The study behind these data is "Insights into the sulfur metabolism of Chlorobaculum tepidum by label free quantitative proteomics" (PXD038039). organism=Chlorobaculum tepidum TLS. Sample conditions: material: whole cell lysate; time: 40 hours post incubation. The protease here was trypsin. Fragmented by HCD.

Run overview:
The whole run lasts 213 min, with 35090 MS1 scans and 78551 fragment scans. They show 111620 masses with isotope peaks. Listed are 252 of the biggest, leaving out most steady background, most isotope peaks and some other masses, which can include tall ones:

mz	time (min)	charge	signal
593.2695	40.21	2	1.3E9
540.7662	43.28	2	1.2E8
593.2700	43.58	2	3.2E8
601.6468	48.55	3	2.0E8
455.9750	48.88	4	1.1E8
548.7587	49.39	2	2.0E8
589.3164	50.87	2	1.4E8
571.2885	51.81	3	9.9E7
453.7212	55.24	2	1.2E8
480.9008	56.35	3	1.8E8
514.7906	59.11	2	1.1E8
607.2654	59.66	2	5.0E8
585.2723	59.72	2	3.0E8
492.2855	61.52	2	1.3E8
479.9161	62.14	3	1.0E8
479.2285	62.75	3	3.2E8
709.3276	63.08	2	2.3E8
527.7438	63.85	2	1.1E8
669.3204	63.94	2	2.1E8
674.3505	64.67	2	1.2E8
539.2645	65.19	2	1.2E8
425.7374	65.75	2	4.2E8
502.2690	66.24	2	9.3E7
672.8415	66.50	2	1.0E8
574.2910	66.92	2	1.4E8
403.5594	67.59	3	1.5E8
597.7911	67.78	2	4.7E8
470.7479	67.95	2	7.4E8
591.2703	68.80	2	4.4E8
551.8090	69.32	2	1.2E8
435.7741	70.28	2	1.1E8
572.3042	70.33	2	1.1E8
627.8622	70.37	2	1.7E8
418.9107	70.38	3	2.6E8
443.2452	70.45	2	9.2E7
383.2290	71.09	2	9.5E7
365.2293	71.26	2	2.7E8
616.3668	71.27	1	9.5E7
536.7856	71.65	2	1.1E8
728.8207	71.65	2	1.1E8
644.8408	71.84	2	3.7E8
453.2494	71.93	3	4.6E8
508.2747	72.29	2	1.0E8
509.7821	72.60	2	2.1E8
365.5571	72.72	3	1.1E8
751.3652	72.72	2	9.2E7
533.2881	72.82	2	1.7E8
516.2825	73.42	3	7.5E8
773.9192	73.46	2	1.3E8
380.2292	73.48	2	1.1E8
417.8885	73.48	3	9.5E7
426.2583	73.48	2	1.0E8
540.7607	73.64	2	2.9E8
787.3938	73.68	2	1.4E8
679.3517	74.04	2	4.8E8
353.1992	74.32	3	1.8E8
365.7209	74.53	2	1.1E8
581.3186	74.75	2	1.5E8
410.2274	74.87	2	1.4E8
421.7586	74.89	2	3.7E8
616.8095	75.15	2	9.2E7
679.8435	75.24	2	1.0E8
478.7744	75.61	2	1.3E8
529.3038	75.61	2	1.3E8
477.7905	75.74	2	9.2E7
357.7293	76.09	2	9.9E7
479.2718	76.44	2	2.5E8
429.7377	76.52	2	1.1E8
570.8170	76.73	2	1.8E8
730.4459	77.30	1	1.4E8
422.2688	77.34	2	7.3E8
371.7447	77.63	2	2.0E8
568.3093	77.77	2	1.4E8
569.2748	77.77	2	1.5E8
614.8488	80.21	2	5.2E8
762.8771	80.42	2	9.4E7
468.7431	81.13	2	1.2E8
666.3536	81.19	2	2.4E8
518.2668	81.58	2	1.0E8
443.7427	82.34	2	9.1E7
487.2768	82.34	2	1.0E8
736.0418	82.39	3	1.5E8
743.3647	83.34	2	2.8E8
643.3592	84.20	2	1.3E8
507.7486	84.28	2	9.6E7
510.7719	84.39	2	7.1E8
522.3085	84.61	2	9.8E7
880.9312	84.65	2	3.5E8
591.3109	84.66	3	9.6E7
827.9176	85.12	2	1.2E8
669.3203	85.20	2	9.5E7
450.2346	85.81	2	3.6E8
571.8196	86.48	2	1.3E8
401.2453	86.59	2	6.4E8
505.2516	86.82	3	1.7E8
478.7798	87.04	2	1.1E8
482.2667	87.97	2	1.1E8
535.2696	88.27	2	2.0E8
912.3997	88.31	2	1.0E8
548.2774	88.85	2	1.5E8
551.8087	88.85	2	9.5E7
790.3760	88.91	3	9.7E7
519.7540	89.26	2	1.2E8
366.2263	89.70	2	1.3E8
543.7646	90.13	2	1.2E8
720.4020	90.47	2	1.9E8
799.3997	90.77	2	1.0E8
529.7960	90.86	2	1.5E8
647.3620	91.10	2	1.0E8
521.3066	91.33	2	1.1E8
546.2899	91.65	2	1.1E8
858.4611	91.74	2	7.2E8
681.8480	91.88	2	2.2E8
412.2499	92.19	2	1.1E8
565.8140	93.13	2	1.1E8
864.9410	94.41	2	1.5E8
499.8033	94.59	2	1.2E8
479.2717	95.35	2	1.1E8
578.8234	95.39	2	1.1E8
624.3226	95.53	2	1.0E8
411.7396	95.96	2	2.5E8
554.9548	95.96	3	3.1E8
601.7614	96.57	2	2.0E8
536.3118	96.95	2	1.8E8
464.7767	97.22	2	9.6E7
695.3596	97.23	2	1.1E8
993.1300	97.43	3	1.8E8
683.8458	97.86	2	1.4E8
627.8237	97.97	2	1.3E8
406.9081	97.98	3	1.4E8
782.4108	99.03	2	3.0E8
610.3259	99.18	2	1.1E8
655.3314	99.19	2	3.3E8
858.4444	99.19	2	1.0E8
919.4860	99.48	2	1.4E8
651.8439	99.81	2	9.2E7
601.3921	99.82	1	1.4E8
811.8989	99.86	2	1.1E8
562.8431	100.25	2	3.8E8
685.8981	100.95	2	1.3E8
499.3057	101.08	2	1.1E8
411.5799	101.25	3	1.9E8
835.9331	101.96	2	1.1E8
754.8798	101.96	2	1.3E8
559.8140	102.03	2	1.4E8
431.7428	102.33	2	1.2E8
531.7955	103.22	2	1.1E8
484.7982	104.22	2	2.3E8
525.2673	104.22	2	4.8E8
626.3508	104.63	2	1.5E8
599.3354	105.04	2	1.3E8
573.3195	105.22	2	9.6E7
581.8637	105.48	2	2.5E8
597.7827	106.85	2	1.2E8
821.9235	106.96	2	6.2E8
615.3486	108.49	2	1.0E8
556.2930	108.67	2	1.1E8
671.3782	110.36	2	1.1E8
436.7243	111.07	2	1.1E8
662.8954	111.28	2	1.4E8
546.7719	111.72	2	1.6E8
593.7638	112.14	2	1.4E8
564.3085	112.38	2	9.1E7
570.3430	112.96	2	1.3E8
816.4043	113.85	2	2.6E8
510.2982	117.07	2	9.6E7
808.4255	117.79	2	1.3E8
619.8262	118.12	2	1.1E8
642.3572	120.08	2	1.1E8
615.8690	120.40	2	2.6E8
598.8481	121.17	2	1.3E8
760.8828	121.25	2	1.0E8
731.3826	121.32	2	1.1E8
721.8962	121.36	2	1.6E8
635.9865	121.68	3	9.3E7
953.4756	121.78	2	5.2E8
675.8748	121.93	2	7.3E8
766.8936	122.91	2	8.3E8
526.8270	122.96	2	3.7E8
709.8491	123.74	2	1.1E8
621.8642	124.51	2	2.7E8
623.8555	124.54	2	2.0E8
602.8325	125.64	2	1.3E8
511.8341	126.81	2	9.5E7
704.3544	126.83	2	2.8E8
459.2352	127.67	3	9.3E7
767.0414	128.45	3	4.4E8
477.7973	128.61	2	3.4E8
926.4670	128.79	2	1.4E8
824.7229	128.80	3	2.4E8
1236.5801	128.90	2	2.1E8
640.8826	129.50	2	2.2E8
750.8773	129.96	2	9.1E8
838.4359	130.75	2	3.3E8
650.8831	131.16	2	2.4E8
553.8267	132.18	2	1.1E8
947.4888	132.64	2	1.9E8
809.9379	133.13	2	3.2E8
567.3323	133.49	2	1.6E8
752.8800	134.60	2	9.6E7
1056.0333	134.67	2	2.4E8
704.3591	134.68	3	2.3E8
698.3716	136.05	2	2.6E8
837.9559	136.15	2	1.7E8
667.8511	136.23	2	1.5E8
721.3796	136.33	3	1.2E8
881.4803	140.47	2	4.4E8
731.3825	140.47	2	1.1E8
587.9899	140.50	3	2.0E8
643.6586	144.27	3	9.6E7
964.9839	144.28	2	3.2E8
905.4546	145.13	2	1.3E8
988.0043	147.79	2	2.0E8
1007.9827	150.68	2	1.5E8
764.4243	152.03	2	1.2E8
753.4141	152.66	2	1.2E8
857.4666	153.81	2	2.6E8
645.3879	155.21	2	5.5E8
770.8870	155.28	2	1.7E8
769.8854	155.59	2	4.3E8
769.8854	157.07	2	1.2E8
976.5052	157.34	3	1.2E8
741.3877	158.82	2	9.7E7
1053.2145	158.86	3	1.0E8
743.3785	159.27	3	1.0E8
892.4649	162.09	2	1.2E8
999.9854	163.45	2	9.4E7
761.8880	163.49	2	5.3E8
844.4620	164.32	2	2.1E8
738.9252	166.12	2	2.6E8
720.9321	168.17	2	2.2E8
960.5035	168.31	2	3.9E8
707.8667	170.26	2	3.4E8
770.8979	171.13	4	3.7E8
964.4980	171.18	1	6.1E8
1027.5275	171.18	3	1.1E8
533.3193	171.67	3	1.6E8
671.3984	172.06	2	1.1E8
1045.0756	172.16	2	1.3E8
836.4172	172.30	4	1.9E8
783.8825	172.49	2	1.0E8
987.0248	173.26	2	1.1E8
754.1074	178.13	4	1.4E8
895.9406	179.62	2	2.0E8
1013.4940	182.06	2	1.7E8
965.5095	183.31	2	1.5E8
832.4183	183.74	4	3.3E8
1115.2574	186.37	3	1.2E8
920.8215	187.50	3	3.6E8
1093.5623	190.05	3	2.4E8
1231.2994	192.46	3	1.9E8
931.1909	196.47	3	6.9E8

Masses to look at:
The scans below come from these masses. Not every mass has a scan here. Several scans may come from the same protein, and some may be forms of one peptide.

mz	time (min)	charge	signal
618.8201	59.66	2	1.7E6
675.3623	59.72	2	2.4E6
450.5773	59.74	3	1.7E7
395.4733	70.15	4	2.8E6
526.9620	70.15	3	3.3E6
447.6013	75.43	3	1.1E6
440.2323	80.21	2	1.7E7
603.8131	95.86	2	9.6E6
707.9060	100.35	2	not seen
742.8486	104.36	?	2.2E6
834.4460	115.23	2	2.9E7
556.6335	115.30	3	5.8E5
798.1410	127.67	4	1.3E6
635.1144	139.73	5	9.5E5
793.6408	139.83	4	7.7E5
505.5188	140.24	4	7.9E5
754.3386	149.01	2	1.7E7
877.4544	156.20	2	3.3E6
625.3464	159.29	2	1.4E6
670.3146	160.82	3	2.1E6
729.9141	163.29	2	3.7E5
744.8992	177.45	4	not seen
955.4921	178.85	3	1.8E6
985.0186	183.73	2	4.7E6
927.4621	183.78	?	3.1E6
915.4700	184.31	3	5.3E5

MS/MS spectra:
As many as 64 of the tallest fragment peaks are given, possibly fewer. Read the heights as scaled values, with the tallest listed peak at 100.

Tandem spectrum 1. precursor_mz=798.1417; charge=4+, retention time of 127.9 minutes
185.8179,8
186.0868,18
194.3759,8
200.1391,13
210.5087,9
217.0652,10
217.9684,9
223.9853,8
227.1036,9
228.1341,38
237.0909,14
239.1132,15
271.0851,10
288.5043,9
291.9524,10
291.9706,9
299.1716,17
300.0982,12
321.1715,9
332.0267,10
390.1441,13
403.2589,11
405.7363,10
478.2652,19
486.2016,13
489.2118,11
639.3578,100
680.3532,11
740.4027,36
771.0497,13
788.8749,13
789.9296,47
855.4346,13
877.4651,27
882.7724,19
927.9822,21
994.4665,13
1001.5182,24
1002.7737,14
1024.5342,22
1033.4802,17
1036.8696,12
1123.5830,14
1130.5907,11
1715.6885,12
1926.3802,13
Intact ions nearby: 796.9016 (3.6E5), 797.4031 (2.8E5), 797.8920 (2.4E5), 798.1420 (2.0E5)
Fragment annotation:
- y7, 639.3578
- b2, 228.1341
- y8, 740.4027
- y9, 877.4651
- y10, 1024.5342
- b3, 299.1716
- a2, 200.1391
Rank 1: INAEDPEHM(ox)FRPSPGEIQVFHTPGGPGVR selected as M+2, 0.70; INAEDPEHMFRPSP(ox)GEIQVFHTPGGPGVR selected as M+2, 0.15

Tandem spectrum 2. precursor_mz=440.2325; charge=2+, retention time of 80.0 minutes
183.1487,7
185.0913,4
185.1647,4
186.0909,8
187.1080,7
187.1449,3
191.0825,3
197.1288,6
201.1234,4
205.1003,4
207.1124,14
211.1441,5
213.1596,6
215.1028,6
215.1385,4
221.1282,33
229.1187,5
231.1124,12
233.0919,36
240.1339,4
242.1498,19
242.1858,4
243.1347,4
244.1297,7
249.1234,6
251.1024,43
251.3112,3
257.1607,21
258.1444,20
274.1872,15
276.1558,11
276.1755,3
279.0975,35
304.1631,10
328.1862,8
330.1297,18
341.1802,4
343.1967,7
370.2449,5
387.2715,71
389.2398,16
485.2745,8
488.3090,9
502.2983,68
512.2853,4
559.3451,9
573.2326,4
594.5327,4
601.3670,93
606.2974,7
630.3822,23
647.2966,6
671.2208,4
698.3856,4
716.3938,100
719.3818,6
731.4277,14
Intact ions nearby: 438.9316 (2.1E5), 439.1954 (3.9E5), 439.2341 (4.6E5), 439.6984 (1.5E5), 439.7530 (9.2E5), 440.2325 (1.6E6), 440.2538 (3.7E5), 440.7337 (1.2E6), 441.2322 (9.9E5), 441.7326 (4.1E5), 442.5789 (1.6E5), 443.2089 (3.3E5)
Fragment annotation:
- y6, 716.3938
- y5, 601.3670
- y3, 387.2715
- y4, 502.2983
- a2, 251.1024
- b2, 279.0975
- y2-17, 257.1607
- int DVD, 330.1297
- y2, 274.1872
- y4-17, 485.2745
- int VDI, 328.1862
- int DV-28, 187.1080
- int IV, 213.1596
- int DV, 215.1028
- y3-17, 370.2449
- int DI, 229.1187
- y6-18, 698.3856
- int IV-28, 185.1647
- int DI-28, 201.1234
Rank 1: YDVDIVR, 0.99
Apparently also in the isolation window: FTAAVLEK/2 at m/z 439.75, with b2 249.1234, y2 276.1558, y3 389.2398, y4 488.3090, y5 559.3451, y6 630.3822, y7 731.4277

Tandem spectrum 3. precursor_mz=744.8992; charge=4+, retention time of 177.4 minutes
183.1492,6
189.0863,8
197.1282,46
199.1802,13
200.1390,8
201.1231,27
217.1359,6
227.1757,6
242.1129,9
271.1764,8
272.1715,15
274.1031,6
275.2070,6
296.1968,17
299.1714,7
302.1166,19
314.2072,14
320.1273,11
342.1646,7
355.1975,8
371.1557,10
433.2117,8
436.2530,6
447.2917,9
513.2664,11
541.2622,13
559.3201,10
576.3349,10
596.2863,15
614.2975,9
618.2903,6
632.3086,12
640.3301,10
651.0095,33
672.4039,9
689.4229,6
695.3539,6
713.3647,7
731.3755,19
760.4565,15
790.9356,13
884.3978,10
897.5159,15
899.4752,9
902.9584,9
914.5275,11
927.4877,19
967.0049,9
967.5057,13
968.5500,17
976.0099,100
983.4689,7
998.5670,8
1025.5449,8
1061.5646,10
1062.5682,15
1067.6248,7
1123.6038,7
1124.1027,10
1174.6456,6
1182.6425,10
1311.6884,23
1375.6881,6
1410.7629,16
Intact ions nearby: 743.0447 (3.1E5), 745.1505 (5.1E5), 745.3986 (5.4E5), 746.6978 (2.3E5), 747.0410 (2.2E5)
Fragment annotation:
- y19^2, 976.0099
- int VP, 197.1282
- y19^3, 651.0095
- y12, 1311.6884
- b3-18, 302.1166
- b10, 927.4877
- b8, 731.3755
- int VPV, 296.1968
- y9, 968.5500
- y13, 1410.7629
- y7, 760.4565
- y8, 897.5159
- y15^2, 790.9356
- y19-17^2, 967.5057
- int PGSEGL, 541.2622
- b7, 632.3086
- b3, 320.1273
- y11, 1182.6425
- int PGSE, 371.1557
- y5, 576.3349
- int PGS, 242.1129
- y19-18^2, 967.0049
- b7-18, 614.2975
- y4, 447.2917
- y20^2, 1025.5449
- int AK, 200.1390
- b4, 433.2117
- b2, 189.0863
- int AAGV, 299.1714
- y10, 1067.6248
- b8-18, 713.3647
- y6, 689.4229
- y2, 275.2070
- int GSE, 274.1031
Rank 1: STMIAAGVPVVPGSEGLVEDVAHAIETAKK, 0.99
Apparently also in the isolation window: TVLIM(ox)ELINNIAK/2 at m/z 744.43, with b2 201.1231, b3 314.2072, y5 559.3201, y6 672.4039, y8 914.5275, y9 1061.5646, y10 1174.6456

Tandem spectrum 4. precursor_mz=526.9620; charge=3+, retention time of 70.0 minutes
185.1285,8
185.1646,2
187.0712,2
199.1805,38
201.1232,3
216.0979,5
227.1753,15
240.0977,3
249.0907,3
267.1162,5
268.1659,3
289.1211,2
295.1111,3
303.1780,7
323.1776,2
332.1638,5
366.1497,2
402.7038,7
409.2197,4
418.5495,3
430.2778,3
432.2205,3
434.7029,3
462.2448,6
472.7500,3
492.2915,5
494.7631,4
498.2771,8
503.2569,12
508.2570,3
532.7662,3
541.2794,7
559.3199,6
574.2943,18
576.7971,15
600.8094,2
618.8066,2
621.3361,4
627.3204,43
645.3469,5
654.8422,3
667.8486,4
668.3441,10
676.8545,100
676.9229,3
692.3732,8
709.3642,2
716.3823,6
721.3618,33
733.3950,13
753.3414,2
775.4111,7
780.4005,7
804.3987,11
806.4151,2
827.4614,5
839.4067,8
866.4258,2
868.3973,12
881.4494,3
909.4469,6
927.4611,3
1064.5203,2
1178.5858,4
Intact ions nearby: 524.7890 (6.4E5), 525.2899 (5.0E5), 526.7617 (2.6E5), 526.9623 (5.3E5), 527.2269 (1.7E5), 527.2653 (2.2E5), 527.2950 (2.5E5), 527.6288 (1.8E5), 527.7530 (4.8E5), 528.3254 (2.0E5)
Fragment annotation:
- y12^2, 676.8545
- y11^2, 627.3204
- a2, 199.1805
- y10^2, 576.7971
- b2, 227.1753
- y13^2, 733.3950
- y12-17^2, 668.3441
- int AI, 185.1285
- y9^2, 541.2794
- y5, 559.3199
- int VTAH, 409.2197
- y12-18^2, 667.8486
- int VT, 201.1232
- y8-17, 927.4611
- y4, 430.2778
- y9-17^2, 532.7662
- y11^3, 418.5495
- y8^2, 472.7500
- y9-17, 1064.5203
- y11-17^2, 618.8066
Rank 1: LIVTAHNRDEAIAR, 0.99
Apparently also in the isolation window: SQM(ox)AEGFLR/2 at m/z 527.75, with b2 216.0979, y4 492.2915, y5 621.3361, y6 692.3732, y7 839.4067

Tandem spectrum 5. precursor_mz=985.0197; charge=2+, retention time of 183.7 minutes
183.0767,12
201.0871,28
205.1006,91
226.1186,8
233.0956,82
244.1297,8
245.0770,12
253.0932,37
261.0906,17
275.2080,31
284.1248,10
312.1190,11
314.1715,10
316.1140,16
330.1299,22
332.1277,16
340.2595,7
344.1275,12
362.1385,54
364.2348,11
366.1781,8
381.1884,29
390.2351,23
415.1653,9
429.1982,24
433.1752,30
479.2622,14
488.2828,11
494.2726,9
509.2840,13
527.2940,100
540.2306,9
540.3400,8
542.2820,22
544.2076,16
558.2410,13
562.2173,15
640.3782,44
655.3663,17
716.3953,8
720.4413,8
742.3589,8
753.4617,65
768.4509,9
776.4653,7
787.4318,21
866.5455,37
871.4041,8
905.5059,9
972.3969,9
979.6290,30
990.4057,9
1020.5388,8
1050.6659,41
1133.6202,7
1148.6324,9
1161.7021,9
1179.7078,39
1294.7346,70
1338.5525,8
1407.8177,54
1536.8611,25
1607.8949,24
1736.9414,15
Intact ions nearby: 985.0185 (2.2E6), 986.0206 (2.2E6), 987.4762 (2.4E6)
Fragment annotation:
- b9, 1020.5388
Rank 1: LIVTAHNRDEAIARM(ox)SR, 0.55

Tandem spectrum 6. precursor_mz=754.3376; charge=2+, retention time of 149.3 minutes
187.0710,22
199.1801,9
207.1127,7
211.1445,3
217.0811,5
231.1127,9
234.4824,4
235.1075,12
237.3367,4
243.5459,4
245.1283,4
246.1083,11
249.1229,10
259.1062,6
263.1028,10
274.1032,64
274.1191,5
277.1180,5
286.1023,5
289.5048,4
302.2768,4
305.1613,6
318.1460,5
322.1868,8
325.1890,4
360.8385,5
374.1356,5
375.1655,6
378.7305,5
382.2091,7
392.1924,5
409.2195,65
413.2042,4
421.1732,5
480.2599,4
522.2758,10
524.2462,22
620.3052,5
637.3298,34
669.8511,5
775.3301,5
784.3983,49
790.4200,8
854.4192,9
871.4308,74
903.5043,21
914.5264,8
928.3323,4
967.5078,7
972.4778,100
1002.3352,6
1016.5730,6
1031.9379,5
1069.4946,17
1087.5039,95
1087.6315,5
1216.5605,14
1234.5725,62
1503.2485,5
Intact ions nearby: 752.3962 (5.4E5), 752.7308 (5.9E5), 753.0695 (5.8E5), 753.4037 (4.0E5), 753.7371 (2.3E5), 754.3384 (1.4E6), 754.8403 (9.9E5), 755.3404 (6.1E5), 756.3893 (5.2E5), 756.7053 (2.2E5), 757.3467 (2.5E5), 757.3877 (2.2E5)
Fragment annotation:
- y8, 972.4778
- y9, 1087.5039
- y7, 871.4308
- y3, 409.2195
- b3, 274.1032
- y10, 1234.5725
- y6, 784.3983
- y5, 637.3298
- int GE, 187.0710
- y4, 524.2462
- y9-18, 1069.4946
- y10-18, 1216.5605
- int SF, 235.1075
- a3, 246.1083
- int FD, 263.1028
- int EF-28, 249.1229
- y2, 322.1868
- int SF-28, 207.1127
- y2-17, 305.1613
- int EF-18, 259.1062
- y3-17, 392.1924
- int EF, 277.1180
- int DT, 217.0811
- y5-17, 620.3052
- b4, 421.1732
Rank 1: SGEFDTSFLDSFR, 0.99

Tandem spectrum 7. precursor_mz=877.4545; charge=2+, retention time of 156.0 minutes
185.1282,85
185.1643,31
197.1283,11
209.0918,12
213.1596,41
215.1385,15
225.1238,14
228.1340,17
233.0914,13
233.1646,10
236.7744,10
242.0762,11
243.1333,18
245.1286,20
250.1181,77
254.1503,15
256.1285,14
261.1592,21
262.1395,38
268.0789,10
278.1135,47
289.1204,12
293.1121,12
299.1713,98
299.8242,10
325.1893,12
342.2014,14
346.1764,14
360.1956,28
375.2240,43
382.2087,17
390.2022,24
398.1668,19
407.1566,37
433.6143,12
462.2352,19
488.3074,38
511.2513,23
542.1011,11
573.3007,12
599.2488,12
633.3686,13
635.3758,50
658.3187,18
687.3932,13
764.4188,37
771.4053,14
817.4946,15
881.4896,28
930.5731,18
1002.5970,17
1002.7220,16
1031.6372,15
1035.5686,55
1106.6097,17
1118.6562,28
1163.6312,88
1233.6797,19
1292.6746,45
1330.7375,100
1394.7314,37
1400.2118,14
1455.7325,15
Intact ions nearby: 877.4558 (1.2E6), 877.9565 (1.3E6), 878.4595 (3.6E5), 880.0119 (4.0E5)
Fragment annotation:
- b3, 299.1713
- y11, 1163.6312
- b2, 185.1282
- y9, 1035.5686
- y5, 635.3758
- y12, 1292.6746
- y3, 375.2240
- y2, 262.1395
- y4, 488.3074
- y6, 764.4188
- int NYE, 407.1566
- int IEF, 390.2022
- b4, 462.2352
- y10, 1106.6097
- y13, 1455.7325
- int LLD, 342.2014
Rank 1: AINYEGAGTIEFLLDK, 0.99

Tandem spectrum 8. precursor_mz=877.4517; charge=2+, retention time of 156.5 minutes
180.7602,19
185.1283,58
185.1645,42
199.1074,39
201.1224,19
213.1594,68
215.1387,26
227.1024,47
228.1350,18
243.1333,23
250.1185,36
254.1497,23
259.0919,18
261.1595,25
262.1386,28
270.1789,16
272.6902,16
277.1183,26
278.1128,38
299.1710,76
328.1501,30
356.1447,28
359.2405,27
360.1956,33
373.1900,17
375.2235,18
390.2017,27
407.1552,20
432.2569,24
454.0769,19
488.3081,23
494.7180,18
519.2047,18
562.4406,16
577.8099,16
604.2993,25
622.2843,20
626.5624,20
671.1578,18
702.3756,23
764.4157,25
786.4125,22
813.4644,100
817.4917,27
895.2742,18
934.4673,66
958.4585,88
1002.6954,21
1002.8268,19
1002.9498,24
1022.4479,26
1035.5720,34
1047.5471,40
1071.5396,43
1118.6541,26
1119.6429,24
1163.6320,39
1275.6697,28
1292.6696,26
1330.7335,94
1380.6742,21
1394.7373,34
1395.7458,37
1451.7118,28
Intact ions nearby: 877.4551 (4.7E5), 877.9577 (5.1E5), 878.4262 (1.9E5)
Same precursor as scan 7. Recurring here: that scan's b3, y2, y3, y4, y6, y9, y11 and y12.
Fragment annotation:
- b3, 299.1710
- b2, 185.1283
- y11, 1163.6320
- y9, 1035.5720
- y2, 262.1386
- y12, 1292.6696
- y6, 764.4157
- y4, 488.3081
- y3, 375.2235
Rank 1: AINYEGAGTIEFLLDK, 0.99

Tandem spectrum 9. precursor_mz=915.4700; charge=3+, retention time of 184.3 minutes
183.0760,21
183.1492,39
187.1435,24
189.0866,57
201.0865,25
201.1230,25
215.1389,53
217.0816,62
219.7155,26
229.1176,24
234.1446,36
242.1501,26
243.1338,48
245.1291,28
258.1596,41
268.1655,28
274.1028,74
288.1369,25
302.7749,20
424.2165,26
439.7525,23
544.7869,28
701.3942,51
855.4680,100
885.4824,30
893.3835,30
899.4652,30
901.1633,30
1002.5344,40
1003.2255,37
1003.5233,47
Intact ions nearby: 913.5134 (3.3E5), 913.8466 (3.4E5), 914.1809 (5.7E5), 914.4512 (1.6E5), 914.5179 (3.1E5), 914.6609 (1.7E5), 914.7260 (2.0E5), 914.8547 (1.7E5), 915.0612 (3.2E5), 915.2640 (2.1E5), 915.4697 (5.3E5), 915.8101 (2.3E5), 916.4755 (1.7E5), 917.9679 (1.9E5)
Fragment annotation: nothing assigned
Rank 1: no peptide assigned

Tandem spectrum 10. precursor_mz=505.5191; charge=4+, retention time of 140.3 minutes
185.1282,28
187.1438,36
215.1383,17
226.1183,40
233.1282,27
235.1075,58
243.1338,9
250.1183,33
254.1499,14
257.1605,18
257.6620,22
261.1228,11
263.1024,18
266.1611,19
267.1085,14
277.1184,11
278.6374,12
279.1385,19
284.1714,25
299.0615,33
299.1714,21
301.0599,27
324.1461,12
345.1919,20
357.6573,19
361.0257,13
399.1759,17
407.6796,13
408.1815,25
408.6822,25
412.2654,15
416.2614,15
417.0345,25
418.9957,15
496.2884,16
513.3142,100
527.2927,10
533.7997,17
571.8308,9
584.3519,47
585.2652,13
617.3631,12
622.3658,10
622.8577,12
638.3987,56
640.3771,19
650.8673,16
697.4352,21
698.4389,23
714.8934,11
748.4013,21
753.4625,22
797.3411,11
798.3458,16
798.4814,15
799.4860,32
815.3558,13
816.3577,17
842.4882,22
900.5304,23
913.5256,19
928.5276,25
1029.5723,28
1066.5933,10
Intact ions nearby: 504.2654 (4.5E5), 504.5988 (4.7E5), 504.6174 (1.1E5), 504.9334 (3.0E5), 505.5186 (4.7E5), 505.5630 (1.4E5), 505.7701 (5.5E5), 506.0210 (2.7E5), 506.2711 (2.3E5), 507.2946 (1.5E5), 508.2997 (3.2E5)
Relative to scan 7, the neutral mass is about 265.15 Da heavier. Shared peaks include that scan's b2 and b3. Moved by the same mass: that scan's y2 to 527.2927 (y4 here), y3 to 640.3771 (y5 here), y4 to 753.4625 (y6 here), y5 to 900.5304 (y7 here), y6 to 1029.5723 (y8 here).
Fragment annotation:
- y8, 1029.5723
- b2, 185.1282
- y2, 284.1714
- y7, 900.5304
- y6, 753.4625
- b3, 299.1714
- y2-18, 266.1611
- y5, 640.3771
- y11^2, 650.8673
- y3, 412.2654
- y13^2, 714.8934
- y4, 527.2927
- y9^2, 571.8308
Rank 1: AINYEGAGTIEFLLDKHK, 0.99

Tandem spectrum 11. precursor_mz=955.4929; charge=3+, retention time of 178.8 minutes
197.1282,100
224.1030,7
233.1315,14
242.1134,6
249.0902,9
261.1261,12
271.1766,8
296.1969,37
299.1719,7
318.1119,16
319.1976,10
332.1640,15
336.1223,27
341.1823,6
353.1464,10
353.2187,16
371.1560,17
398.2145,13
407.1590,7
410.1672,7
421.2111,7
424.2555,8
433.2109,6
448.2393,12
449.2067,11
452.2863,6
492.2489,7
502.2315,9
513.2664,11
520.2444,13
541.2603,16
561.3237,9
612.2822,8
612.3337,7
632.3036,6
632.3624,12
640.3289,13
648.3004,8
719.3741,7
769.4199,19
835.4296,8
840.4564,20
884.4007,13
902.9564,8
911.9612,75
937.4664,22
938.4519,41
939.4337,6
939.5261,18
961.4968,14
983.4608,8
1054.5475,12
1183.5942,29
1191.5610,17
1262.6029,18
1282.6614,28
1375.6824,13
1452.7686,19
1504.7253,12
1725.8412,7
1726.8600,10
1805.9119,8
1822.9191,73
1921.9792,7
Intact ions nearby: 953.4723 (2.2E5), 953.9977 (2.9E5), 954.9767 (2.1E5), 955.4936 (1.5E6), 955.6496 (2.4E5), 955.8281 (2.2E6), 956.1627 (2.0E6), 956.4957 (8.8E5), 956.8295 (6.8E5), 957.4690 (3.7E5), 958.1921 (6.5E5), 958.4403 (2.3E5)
Fragment annotation:
- int VP, 197.1282
- y18^2, 911.9612
- y18, 1822.9191
- int VPV, 296.1969
- y11, 1183.5942
- y12, 1282.6614
- b3, 336.1223
- y8, 840.4564
- y7, 769.4199
- y14, 1452.7686
- y9, 939.5261
- int PGSE, 371.1560
- int PGSEGL, 541.2603
- int GVPV, 353.2187
- b3-18, 318.1119
- int M(ox)IA, 332.1640
- int M(ox)I-28, 233.1315
- y19^2, 961.4968
- b5, 520.2444
- y4, 448.2393
- y6, 632.3624
- y10, 1054.5475
- int M(ox)I, 261.1261
- b4, 449.2067
- y3, 319.1976
- b5-18, 502.2315
- int TM(ox), 249.0902
- y5, 561.3237
- b7, 648.3004
- y18-18^2, 902.9564
- int PGS-18, 224.1030
- y19, 1921.9792
- int AAGV, 299.1719
- a5, 492.2489
- a4, 421.2111
- int PGS, 242.1134
- int TM(ox)IA, 433.2109
- int VPGS, 341.1823
Rank 1: STM(ox)IAAGVPVVPGSEGLVEDVAHAIETAK, 0.99

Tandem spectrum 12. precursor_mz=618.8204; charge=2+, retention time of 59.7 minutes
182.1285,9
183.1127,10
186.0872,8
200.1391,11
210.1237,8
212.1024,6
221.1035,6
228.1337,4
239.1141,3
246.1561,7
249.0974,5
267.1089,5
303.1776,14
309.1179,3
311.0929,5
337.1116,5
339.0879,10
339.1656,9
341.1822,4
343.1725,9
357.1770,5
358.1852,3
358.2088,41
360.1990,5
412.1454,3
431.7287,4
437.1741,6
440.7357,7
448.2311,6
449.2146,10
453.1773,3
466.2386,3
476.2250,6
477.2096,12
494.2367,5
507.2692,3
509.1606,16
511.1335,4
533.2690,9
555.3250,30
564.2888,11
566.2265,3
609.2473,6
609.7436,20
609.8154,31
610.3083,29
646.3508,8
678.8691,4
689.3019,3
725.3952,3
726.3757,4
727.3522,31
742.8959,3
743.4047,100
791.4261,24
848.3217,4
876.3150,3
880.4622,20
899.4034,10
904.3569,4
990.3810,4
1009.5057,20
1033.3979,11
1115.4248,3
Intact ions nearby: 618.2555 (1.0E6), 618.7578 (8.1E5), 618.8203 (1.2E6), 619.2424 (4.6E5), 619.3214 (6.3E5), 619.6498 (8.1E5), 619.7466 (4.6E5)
Fragment annotation:
- y6, 743.4047
- prec-18^2, 609.8154
- prec-17^2, 610.3083
- y8, 1009.5057
- y7, 880.4622
- y2, 303.1776
- b4-17, 477.2096
- a2, 200.1391
- b3-18, 339.1656
- y4, 533.2690
- y5, 646.3508
- b2-18, 210.1237
- y7^2, 440.7357
- b4-18, 476.2250
- int EH, 267.1089
- int EH-18, 249.0974
- b3, 357.1770
- b4, 494.2367
- y7-18^2, 431.7287
- b2, 228.1337
- y6-17, 726.3757
- int EH-28, 239.1141
- y6-18, 725.3952
- a4, 466.2386
Rank 1: QVEHPITEQR, 0.99

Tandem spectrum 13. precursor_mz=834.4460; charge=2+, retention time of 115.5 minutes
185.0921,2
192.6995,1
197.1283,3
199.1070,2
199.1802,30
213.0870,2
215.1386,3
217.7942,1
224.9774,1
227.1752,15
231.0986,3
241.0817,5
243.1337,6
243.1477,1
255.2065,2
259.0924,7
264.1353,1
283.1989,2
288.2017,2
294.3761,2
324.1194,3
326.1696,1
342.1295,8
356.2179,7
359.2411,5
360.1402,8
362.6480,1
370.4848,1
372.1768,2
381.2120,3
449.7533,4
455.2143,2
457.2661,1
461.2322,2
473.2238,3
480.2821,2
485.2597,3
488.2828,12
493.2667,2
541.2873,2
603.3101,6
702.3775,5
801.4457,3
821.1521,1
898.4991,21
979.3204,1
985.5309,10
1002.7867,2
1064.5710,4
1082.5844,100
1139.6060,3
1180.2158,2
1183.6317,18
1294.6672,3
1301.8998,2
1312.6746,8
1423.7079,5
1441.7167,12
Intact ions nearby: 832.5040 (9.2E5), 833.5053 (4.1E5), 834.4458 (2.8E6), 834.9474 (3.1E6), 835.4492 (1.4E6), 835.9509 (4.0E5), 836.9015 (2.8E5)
Fragment annotation:
- y10, 1082.5844
- a2, 199.1802
- y8, 898.4991
- y11, 1183.6317
- b2, 227.1752
- y13, 1441.7167
- y4, 488.2828
- y9, 985.5309
- y12, 1312.6746
- int EET-18, 342.1295
- int EET, 360.1402
- b3, 356.2179
- int EE, 259.0924
- y5, 603.3101
- int IE, 243.1337
- y6, 702.3775
- int EE-18, 241.0817
- y13-18, 1423.7079
- y3, 359.2411
- y8^2, 449.7533
- y10-18, 1064.5710
- y7, 801.4457
- int IE-28, 215.1386
- b4, 485.2597
- int PV, 197.1283
- y12-18, 1294.6672
- int ET, 231.0986
- int PSPV, 381.2120
- int IEET, 473.2238
- int ET-18, 213.0870
- y9^2, 493.2667
- int PS, 185.0921
- int PSPVV, 480.2821
- y2, 288.2017
- int TP, 199.1070
- int IEE, 372.1768
- a4, 457.2661
Rank 1: LIEETPSPVVDEALR, 0.99

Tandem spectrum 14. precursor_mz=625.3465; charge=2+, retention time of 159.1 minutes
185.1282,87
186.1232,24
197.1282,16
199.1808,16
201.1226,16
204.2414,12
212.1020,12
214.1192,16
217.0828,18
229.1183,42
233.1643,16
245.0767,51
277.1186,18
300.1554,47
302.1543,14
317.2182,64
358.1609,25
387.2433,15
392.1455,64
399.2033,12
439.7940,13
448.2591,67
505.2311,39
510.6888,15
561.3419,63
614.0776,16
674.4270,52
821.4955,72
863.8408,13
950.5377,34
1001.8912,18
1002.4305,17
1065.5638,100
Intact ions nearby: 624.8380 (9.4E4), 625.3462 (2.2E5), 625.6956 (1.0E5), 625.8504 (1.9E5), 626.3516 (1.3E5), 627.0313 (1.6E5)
Fragment annotation:
- y9, 1065.5638
- b2, 185.1282
- y7, 821.4955
- y4, 448.2591
- y3, 317.2182
- int DEF, 392.1455
- y5, 561.3419
- y6, 674.4270
- int DE, 245.0767
- b3, 300.1554
- int LD, 229.1183
- int LDEF, 505.2311
- y8, 950.5377
- int LDE, 358.1609
- int EF, 277.1186
- int DE-28, 217.0828
- int LD-28, 201.1226
- int IMG, 302.1543
Rank 1: ALDEFIIMGIK, 0.99

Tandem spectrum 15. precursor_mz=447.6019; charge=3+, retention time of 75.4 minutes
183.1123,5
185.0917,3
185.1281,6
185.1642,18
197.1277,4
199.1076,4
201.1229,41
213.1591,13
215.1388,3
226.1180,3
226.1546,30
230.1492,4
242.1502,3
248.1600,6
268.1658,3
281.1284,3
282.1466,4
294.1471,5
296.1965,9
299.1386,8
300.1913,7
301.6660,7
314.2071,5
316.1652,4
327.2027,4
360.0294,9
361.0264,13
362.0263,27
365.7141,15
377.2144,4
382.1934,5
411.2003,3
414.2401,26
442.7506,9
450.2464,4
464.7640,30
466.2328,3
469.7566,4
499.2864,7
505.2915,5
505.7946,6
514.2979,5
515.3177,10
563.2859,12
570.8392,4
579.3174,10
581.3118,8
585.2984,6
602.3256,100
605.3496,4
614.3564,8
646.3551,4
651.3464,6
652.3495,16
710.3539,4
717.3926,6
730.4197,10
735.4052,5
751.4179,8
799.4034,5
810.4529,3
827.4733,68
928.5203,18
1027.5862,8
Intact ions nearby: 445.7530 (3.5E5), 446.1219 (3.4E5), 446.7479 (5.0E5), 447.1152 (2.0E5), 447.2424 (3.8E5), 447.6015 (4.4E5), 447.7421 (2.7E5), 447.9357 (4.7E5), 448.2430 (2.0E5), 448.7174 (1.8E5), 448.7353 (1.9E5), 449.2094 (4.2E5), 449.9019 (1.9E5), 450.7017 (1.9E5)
Fragment annotation:
- y5, 602.3256
- y7, 827.4733
- b2, 201.1229
- int PK, 226.1546
- y8^2, 464.7640
- y7^2, 414.2401
- y8, 928.5203
- int IV-28, 185.1642
- y6^2, 365.7141
- int IV, 213.1591
- y6, 730.4197
- b3-18, 296.1965
- y11^2, 614.3564
- y9, 1027.5862
- y5^2, 301.6660
- int SIV, 300.1913
- y9-18^2 iso1, 505.7946
- y5-17, 585.2984
- y9-18^2, 505.2915
- y9^2, 514.2979
- b2-18, 183.1123
- b3, 314.2071
- y3, 377.2144
- int TP, 199.1076
- int TPK, 327.2027
- y10^2, 570.8392
- y11-18^2, 605.3496
- int PQ, 226.1180
- y7-17, 810.4529
Rank 1: LSIVTPKPQTTR, 0.99

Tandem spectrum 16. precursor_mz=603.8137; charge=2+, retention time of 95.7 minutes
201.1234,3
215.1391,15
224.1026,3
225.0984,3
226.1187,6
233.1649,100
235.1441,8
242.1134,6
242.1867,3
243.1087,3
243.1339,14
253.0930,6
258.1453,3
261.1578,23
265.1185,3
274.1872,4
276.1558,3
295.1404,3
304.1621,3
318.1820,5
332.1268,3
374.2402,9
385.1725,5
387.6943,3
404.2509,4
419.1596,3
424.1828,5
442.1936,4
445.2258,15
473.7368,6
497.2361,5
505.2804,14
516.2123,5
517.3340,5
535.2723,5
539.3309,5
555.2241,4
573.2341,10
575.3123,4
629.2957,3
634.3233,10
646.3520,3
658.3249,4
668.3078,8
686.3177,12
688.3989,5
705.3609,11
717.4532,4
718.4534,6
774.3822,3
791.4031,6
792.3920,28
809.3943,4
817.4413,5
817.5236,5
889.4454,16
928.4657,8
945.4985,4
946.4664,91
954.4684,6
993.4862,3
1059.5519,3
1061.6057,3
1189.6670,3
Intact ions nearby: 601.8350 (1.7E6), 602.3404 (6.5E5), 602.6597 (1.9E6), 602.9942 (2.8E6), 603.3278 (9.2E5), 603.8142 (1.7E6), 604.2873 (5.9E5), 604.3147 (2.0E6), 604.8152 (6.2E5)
Fragment annotation:
- a2, 233.1649
- b9, 946.4664
- y7, 792.3920
- b2, 261.1578
- y8, 889.4454
- y8^2, 445.2258
- y4, 505.2804
- y6, 705.3609
- y5, 634.3233
- y3, 374.2402
- b9-18, 928.4657
- y9^2, 473.7368
- int GPS, 242.1134
- b3, 318.1820
- int PSAE, 385.1725
- int PSAEM, 516.2123
- y10, 1059.5519
- int GPS-18, 224.1026
- int AEM, 332.1268
- y7-18^2, 387.6943
- int PSAEMI, 629.2957
- y7-18, 774.3822
- int SAEM, 419.1596
Rank 1: FIGPSAEMINK, 0.99
Apparently also in the isolation window: DM(ox)QELVDSVR/2 at m/z 604.29, with y2 274.1872, y5 575.3123, y6 688.3989, y7 817.4413, y8 945.4985

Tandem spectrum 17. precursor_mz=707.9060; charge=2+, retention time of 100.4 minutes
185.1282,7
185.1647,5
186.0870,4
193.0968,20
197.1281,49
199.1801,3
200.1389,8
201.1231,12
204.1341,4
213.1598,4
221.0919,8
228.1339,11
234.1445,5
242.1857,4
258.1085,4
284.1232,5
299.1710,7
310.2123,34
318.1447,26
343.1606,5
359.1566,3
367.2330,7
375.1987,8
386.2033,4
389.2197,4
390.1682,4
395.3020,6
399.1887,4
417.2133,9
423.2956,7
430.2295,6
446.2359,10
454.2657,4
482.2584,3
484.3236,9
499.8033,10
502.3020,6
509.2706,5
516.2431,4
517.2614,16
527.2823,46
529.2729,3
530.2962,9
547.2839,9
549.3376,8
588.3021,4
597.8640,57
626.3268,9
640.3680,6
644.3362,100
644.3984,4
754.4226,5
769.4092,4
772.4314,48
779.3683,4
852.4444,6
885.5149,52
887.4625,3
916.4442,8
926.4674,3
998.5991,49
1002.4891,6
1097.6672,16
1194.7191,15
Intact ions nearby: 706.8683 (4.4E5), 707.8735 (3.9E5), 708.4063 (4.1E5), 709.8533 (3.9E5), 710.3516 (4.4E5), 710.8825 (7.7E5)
Fragment annotation:
- y8, 644.3362
- y13^2, 597.8640
- y10, 885.5149
- int PV, 197.1281
- y11, 998.5991
- y9, 772.4314
- int PVI, 310.2123
- b3, 318.1447
- a2, 193.0968
- y12, 1097.6672
- y13, 1194.7191
- y6, 446.2359
- y11^2, 499.8033
- b4, 417.2133
- y8-18, 626.3268
- y7, 547.2839
- b5, 530.2962
- y12^2, 549.3376
- y5, 375.1987
- b2, 221.0919
- int PVII, 423.2956
- a5, 502.3020
- y9-18, 754.4226
- int VI-28, 185.1647
- y2, 204.1341
- int IK, 242.1857
- int AGG, 186.0870
- a4, 389.2197
- int VI, 213.1598
- y7-18, 529.2729
Rank 1: GYPVIIKPTAGGGGK, 0.99

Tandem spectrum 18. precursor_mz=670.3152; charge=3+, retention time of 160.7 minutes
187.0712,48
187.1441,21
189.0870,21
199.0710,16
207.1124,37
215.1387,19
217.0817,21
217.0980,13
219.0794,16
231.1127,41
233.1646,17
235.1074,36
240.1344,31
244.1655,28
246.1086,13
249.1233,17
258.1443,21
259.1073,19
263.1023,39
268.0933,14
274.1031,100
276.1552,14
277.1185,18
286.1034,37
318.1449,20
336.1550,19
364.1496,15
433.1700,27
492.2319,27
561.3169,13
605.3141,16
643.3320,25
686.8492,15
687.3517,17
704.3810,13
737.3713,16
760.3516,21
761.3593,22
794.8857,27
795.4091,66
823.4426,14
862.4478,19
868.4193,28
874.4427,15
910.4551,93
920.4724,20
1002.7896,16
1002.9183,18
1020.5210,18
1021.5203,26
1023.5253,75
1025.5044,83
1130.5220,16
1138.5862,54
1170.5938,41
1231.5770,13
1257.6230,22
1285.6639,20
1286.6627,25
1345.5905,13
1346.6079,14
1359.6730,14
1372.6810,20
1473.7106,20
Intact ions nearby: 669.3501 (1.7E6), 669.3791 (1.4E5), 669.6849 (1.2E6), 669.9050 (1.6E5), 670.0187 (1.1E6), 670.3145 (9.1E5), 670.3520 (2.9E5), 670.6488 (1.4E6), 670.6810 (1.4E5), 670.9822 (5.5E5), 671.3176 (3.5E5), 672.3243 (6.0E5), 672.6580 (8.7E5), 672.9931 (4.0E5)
Compared with scan 6, the neutral mass is about 501.26 Da heavier. The peaks in common include scan 6's b3. Moved by the same mass: that scan's y2 to 823.4426 (y6 here), y4 to 1025.5044 (y8 here), y5 to 1138.5862 (y9 here), y6 to 1285.6639 (y10 here), y7 to 1372.6810 (y11 here).
Fragment annotation:
- b3, 274.1031
- y8, 1025.5044
- y9, 1138.5862
- y2, 244.1655
- y14^2, 868.4193
- y13^2, 794.8857
- y10^2, 643.3320
- y10 iso1, 1286.6627
- int TSF-18, 318.1449
- y10, 1285.6639
- y11, 1372.6810
- int TSF, 336.1550
- y11^2 iso1, 687.3517
- y12^2, 737.3713
- y11^2, 686.8492
- int FDT, 364.1496
- y6, 823.4426
- a3, 246.1086
- int RFEK, 561.3169
Rank 1: SGEFDTSFLDSFRFEKP, 0.99

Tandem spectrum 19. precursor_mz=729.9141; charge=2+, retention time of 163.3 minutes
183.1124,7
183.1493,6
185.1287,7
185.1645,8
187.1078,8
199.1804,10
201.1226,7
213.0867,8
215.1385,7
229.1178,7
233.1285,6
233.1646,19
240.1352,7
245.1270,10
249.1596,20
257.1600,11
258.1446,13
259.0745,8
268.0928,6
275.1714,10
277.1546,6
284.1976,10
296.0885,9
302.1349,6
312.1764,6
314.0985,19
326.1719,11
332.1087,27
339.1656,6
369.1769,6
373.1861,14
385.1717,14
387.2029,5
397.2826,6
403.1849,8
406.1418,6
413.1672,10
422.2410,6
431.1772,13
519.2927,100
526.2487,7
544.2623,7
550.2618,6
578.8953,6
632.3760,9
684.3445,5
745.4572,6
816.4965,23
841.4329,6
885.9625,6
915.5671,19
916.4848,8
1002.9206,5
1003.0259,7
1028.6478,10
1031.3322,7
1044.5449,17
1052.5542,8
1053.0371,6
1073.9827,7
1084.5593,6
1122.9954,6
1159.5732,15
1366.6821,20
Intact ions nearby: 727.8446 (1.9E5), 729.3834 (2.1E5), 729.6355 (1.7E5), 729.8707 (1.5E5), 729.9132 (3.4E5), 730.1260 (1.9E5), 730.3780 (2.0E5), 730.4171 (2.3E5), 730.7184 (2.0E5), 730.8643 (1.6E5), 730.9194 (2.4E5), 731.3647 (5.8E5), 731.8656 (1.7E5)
Fragment annotation:
- y4, 519.2927
- b3, 332.1087
- y7, 816.4965
- y8, 915.5671
- b3-18, 314.0985
- int PFQ, 373.1861
- b4, 431.1772
- y2-17, 258.1446
- y2-18, 257.1600
- int PF, 245.1270
- b4-18, 413.1672
- y2, 275.1714
- y9, 1028.6478
- int IVA, 284.1976
- y5, 632.3760
- a4, 403.1849
- b5, 544.2623
- b5-18, 526.2487
- int AL, 185.1287
- y3, 422.2410
- y6, 745.4572
- int SDV, 302.1349
- int IVAL, 397.2826
Rank 1: ESDVIVALIPFQK, 0.99

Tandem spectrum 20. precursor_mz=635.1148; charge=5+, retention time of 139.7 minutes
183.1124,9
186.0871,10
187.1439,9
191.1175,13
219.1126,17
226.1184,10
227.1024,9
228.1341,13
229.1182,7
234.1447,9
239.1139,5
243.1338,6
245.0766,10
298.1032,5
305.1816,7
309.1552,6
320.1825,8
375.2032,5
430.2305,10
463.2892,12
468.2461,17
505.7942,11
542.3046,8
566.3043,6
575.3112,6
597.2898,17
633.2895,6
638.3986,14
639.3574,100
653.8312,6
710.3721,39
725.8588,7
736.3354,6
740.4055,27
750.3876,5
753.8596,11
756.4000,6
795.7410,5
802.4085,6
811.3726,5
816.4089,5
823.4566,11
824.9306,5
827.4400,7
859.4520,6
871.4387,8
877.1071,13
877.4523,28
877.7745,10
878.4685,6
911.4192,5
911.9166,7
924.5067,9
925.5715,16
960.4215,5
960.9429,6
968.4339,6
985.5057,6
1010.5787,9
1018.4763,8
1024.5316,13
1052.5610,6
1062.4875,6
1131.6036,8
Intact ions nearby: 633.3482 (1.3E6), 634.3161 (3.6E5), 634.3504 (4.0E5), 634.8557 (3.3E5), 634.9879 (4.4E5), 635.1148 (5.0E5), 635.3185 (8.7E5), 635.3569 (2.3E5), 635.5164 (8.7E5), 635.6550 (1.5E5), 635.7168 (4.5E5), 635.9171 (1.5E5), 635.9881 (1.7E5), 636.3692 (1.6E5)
Fragment annotation:
- y7, 639.3574
- y8, 740.4055
- y24^3, 877.1071
- b2, 228.1341
- y10, 1024.5316
- y9-18^2, 430.2305
- y7^2, 320.1825
- y6, 542.3046
- int PGGP, 309.1552
- y9-18, 859.4520
- b17^2, 960.9429
- b14^2, 811.3726
- y11^3, 375.2032
Rank 1: INAEDPEHMFRPSPGEIQVFHTPGGPGVR, 0.90

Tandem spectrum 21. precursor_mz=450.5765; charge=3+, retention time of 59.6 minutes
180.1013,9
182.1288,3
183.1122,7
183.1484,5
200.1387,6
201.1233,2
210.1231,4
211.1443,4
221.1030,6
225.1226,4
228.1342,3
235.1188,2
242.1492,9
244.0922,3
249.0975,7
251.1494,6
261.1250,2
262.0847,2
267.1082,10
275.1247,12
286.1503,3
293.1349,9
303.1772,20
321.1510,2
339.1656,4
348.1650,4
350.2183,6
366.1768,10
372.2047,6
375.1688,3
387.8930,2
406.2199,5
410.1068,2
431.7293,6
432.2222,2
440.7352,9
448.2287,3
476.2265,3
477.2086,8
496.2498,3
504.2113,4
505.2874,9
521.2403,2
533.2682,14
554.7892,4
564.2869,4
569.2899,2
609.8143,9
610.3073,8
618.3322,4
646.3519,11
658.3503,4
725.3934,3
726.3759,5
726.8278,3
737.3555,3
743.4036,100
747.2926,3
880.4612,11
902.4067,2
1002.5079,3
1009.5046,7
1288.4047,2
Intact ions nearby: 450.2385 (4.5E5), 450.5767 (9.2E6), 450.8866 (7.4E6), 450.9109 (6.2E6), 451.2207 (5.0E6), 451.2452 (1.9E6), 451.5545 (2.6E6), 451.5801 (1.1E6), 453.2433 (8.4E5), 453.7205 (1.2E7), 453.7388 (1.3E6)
Compared with scan 12, the neutral mass is about 113.08 Da heavier. Shared peaks include that scan's y2, y4, y5, y6, y7, y7^2 and y8.
Fragment annotation:
- y6, 743.4036
- y2, 303.1772
- y4, 533.2682
- y7, 880.4612
- y5, 646.3519
- int VEH, 366.1768
- int EH, 267.1082
- b2, 242.1492
- y7^2, 440.7352
- y10-18^2, 609.8143
- y10-17^2, 610.3073
- int EH-18, 249.0975
- y8, 1009.5046
- int QV-28, 200.1387
- y6^2, 372.2047
- y7-18^2, 431.7293
- y6-17, 726.3759
- int PI-28, 183.1484
- b2-17, 225.1226
- int VEH-18, 348.1650
- y9^2, 554.7892
- int PI, 211.1443
- y6-18, 725.3934
- y2-17, 286.1503
- int QV, 228.1342
- y8-18^2, 496.2498
- int PITEQ, 569.2899
- y3, 432.2222
- int HP, 235.1188
Rank 1: IQVEHPITEQR, 0.99
Apparently also in the isolation window: LM(ox)NEQDVVIHH/3 at m/z 450.89, with b2 261.1250, y2 293.1349, b3 375.1688, y3 406.2199, b4 504.2113, y4 505.2874, b6 747.2926

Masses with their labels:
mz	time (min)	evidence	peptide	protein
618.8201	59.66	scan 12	QVEHPITEQR	accC
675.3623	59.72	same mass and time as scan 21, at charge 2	IQVEHPITEQR	accC
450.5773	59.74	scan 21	IQVEHPITEQR	accC
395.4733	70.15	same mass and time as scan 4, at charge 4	LIVTAHNRDEAIAR	accC
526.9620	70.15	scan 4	LIVTAHNRDEAIAR	accC
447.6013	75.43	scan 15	LSIVTPKPQTTR	era
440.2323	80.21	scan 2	YDVDIVR	accC
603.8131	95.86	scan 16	FIGPSAEMINK	accC
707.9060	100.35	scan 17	GYPVIIKPTAGGGGK	accC
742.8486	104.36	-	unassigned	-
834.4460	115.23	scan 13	LIEETPSPVVDEALR	accC
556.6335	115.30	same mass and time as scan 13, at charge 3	LIEETPSPVVDEALR	accC
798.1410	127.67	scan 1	INAEDPEHM(ox)FRPSPGEIQVFHTPGGPGVR selected as M+2 (site uncertain)	accC
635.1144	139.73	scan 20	INAEDPEHMFRPSPGEIQVFHTPGGPGVR	accC
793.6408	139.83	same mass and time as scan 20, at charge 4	INAEDPEHMFRPSPGEIQVFHTPGGPGVR	accC
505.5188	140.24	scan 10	AINYEGAGTIEFLLDKHK	accC
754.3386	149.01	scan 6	SGEFDTSFLDSFR	accC
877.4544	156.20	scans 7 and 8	AINYEGAGTIEFLLDK	accC
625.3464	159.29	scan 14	ALDEFIIMGIK	accC
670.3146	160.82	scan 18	SGEFDTSFLDSFRFEKP	accC
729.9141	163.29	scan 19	ESDVIVALIPFQK	era
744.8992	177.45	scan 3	STMIAAGVPVVPGSEGLVEDVAHAIETAKK	accC
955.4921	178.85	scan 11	STM(ox)IAAGVPVVPGSEGLVEDVAHAIETAK	accC
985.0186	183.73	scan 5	LIVTAHNRDEAIARM(ox)SR (uncertain)	accC, if the peptide is right
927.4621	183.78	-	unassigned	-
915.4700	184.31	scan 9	unassigned	-

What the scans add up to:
- Scans 1, 2, 3, 4, 6, 7, 8, 10, 11, 12, 13, 14, 16, 17, 18, 20 and 21: 15 peptides of Biotin carboxylase (accC, Q8KG13). These scans cover residues 102-112, 121-150, 152-166, 238-252, 265-282, 293-310, 337-365, 387-400, 404-414 and 431-447 of its 447 residues. Scan 5 may belong here too.
- Scans 15 and 19: 2 peptides of GTPase Era (era, Q8KFN3). These scans cover residues 33-44 and 87-99 of its 305 residues.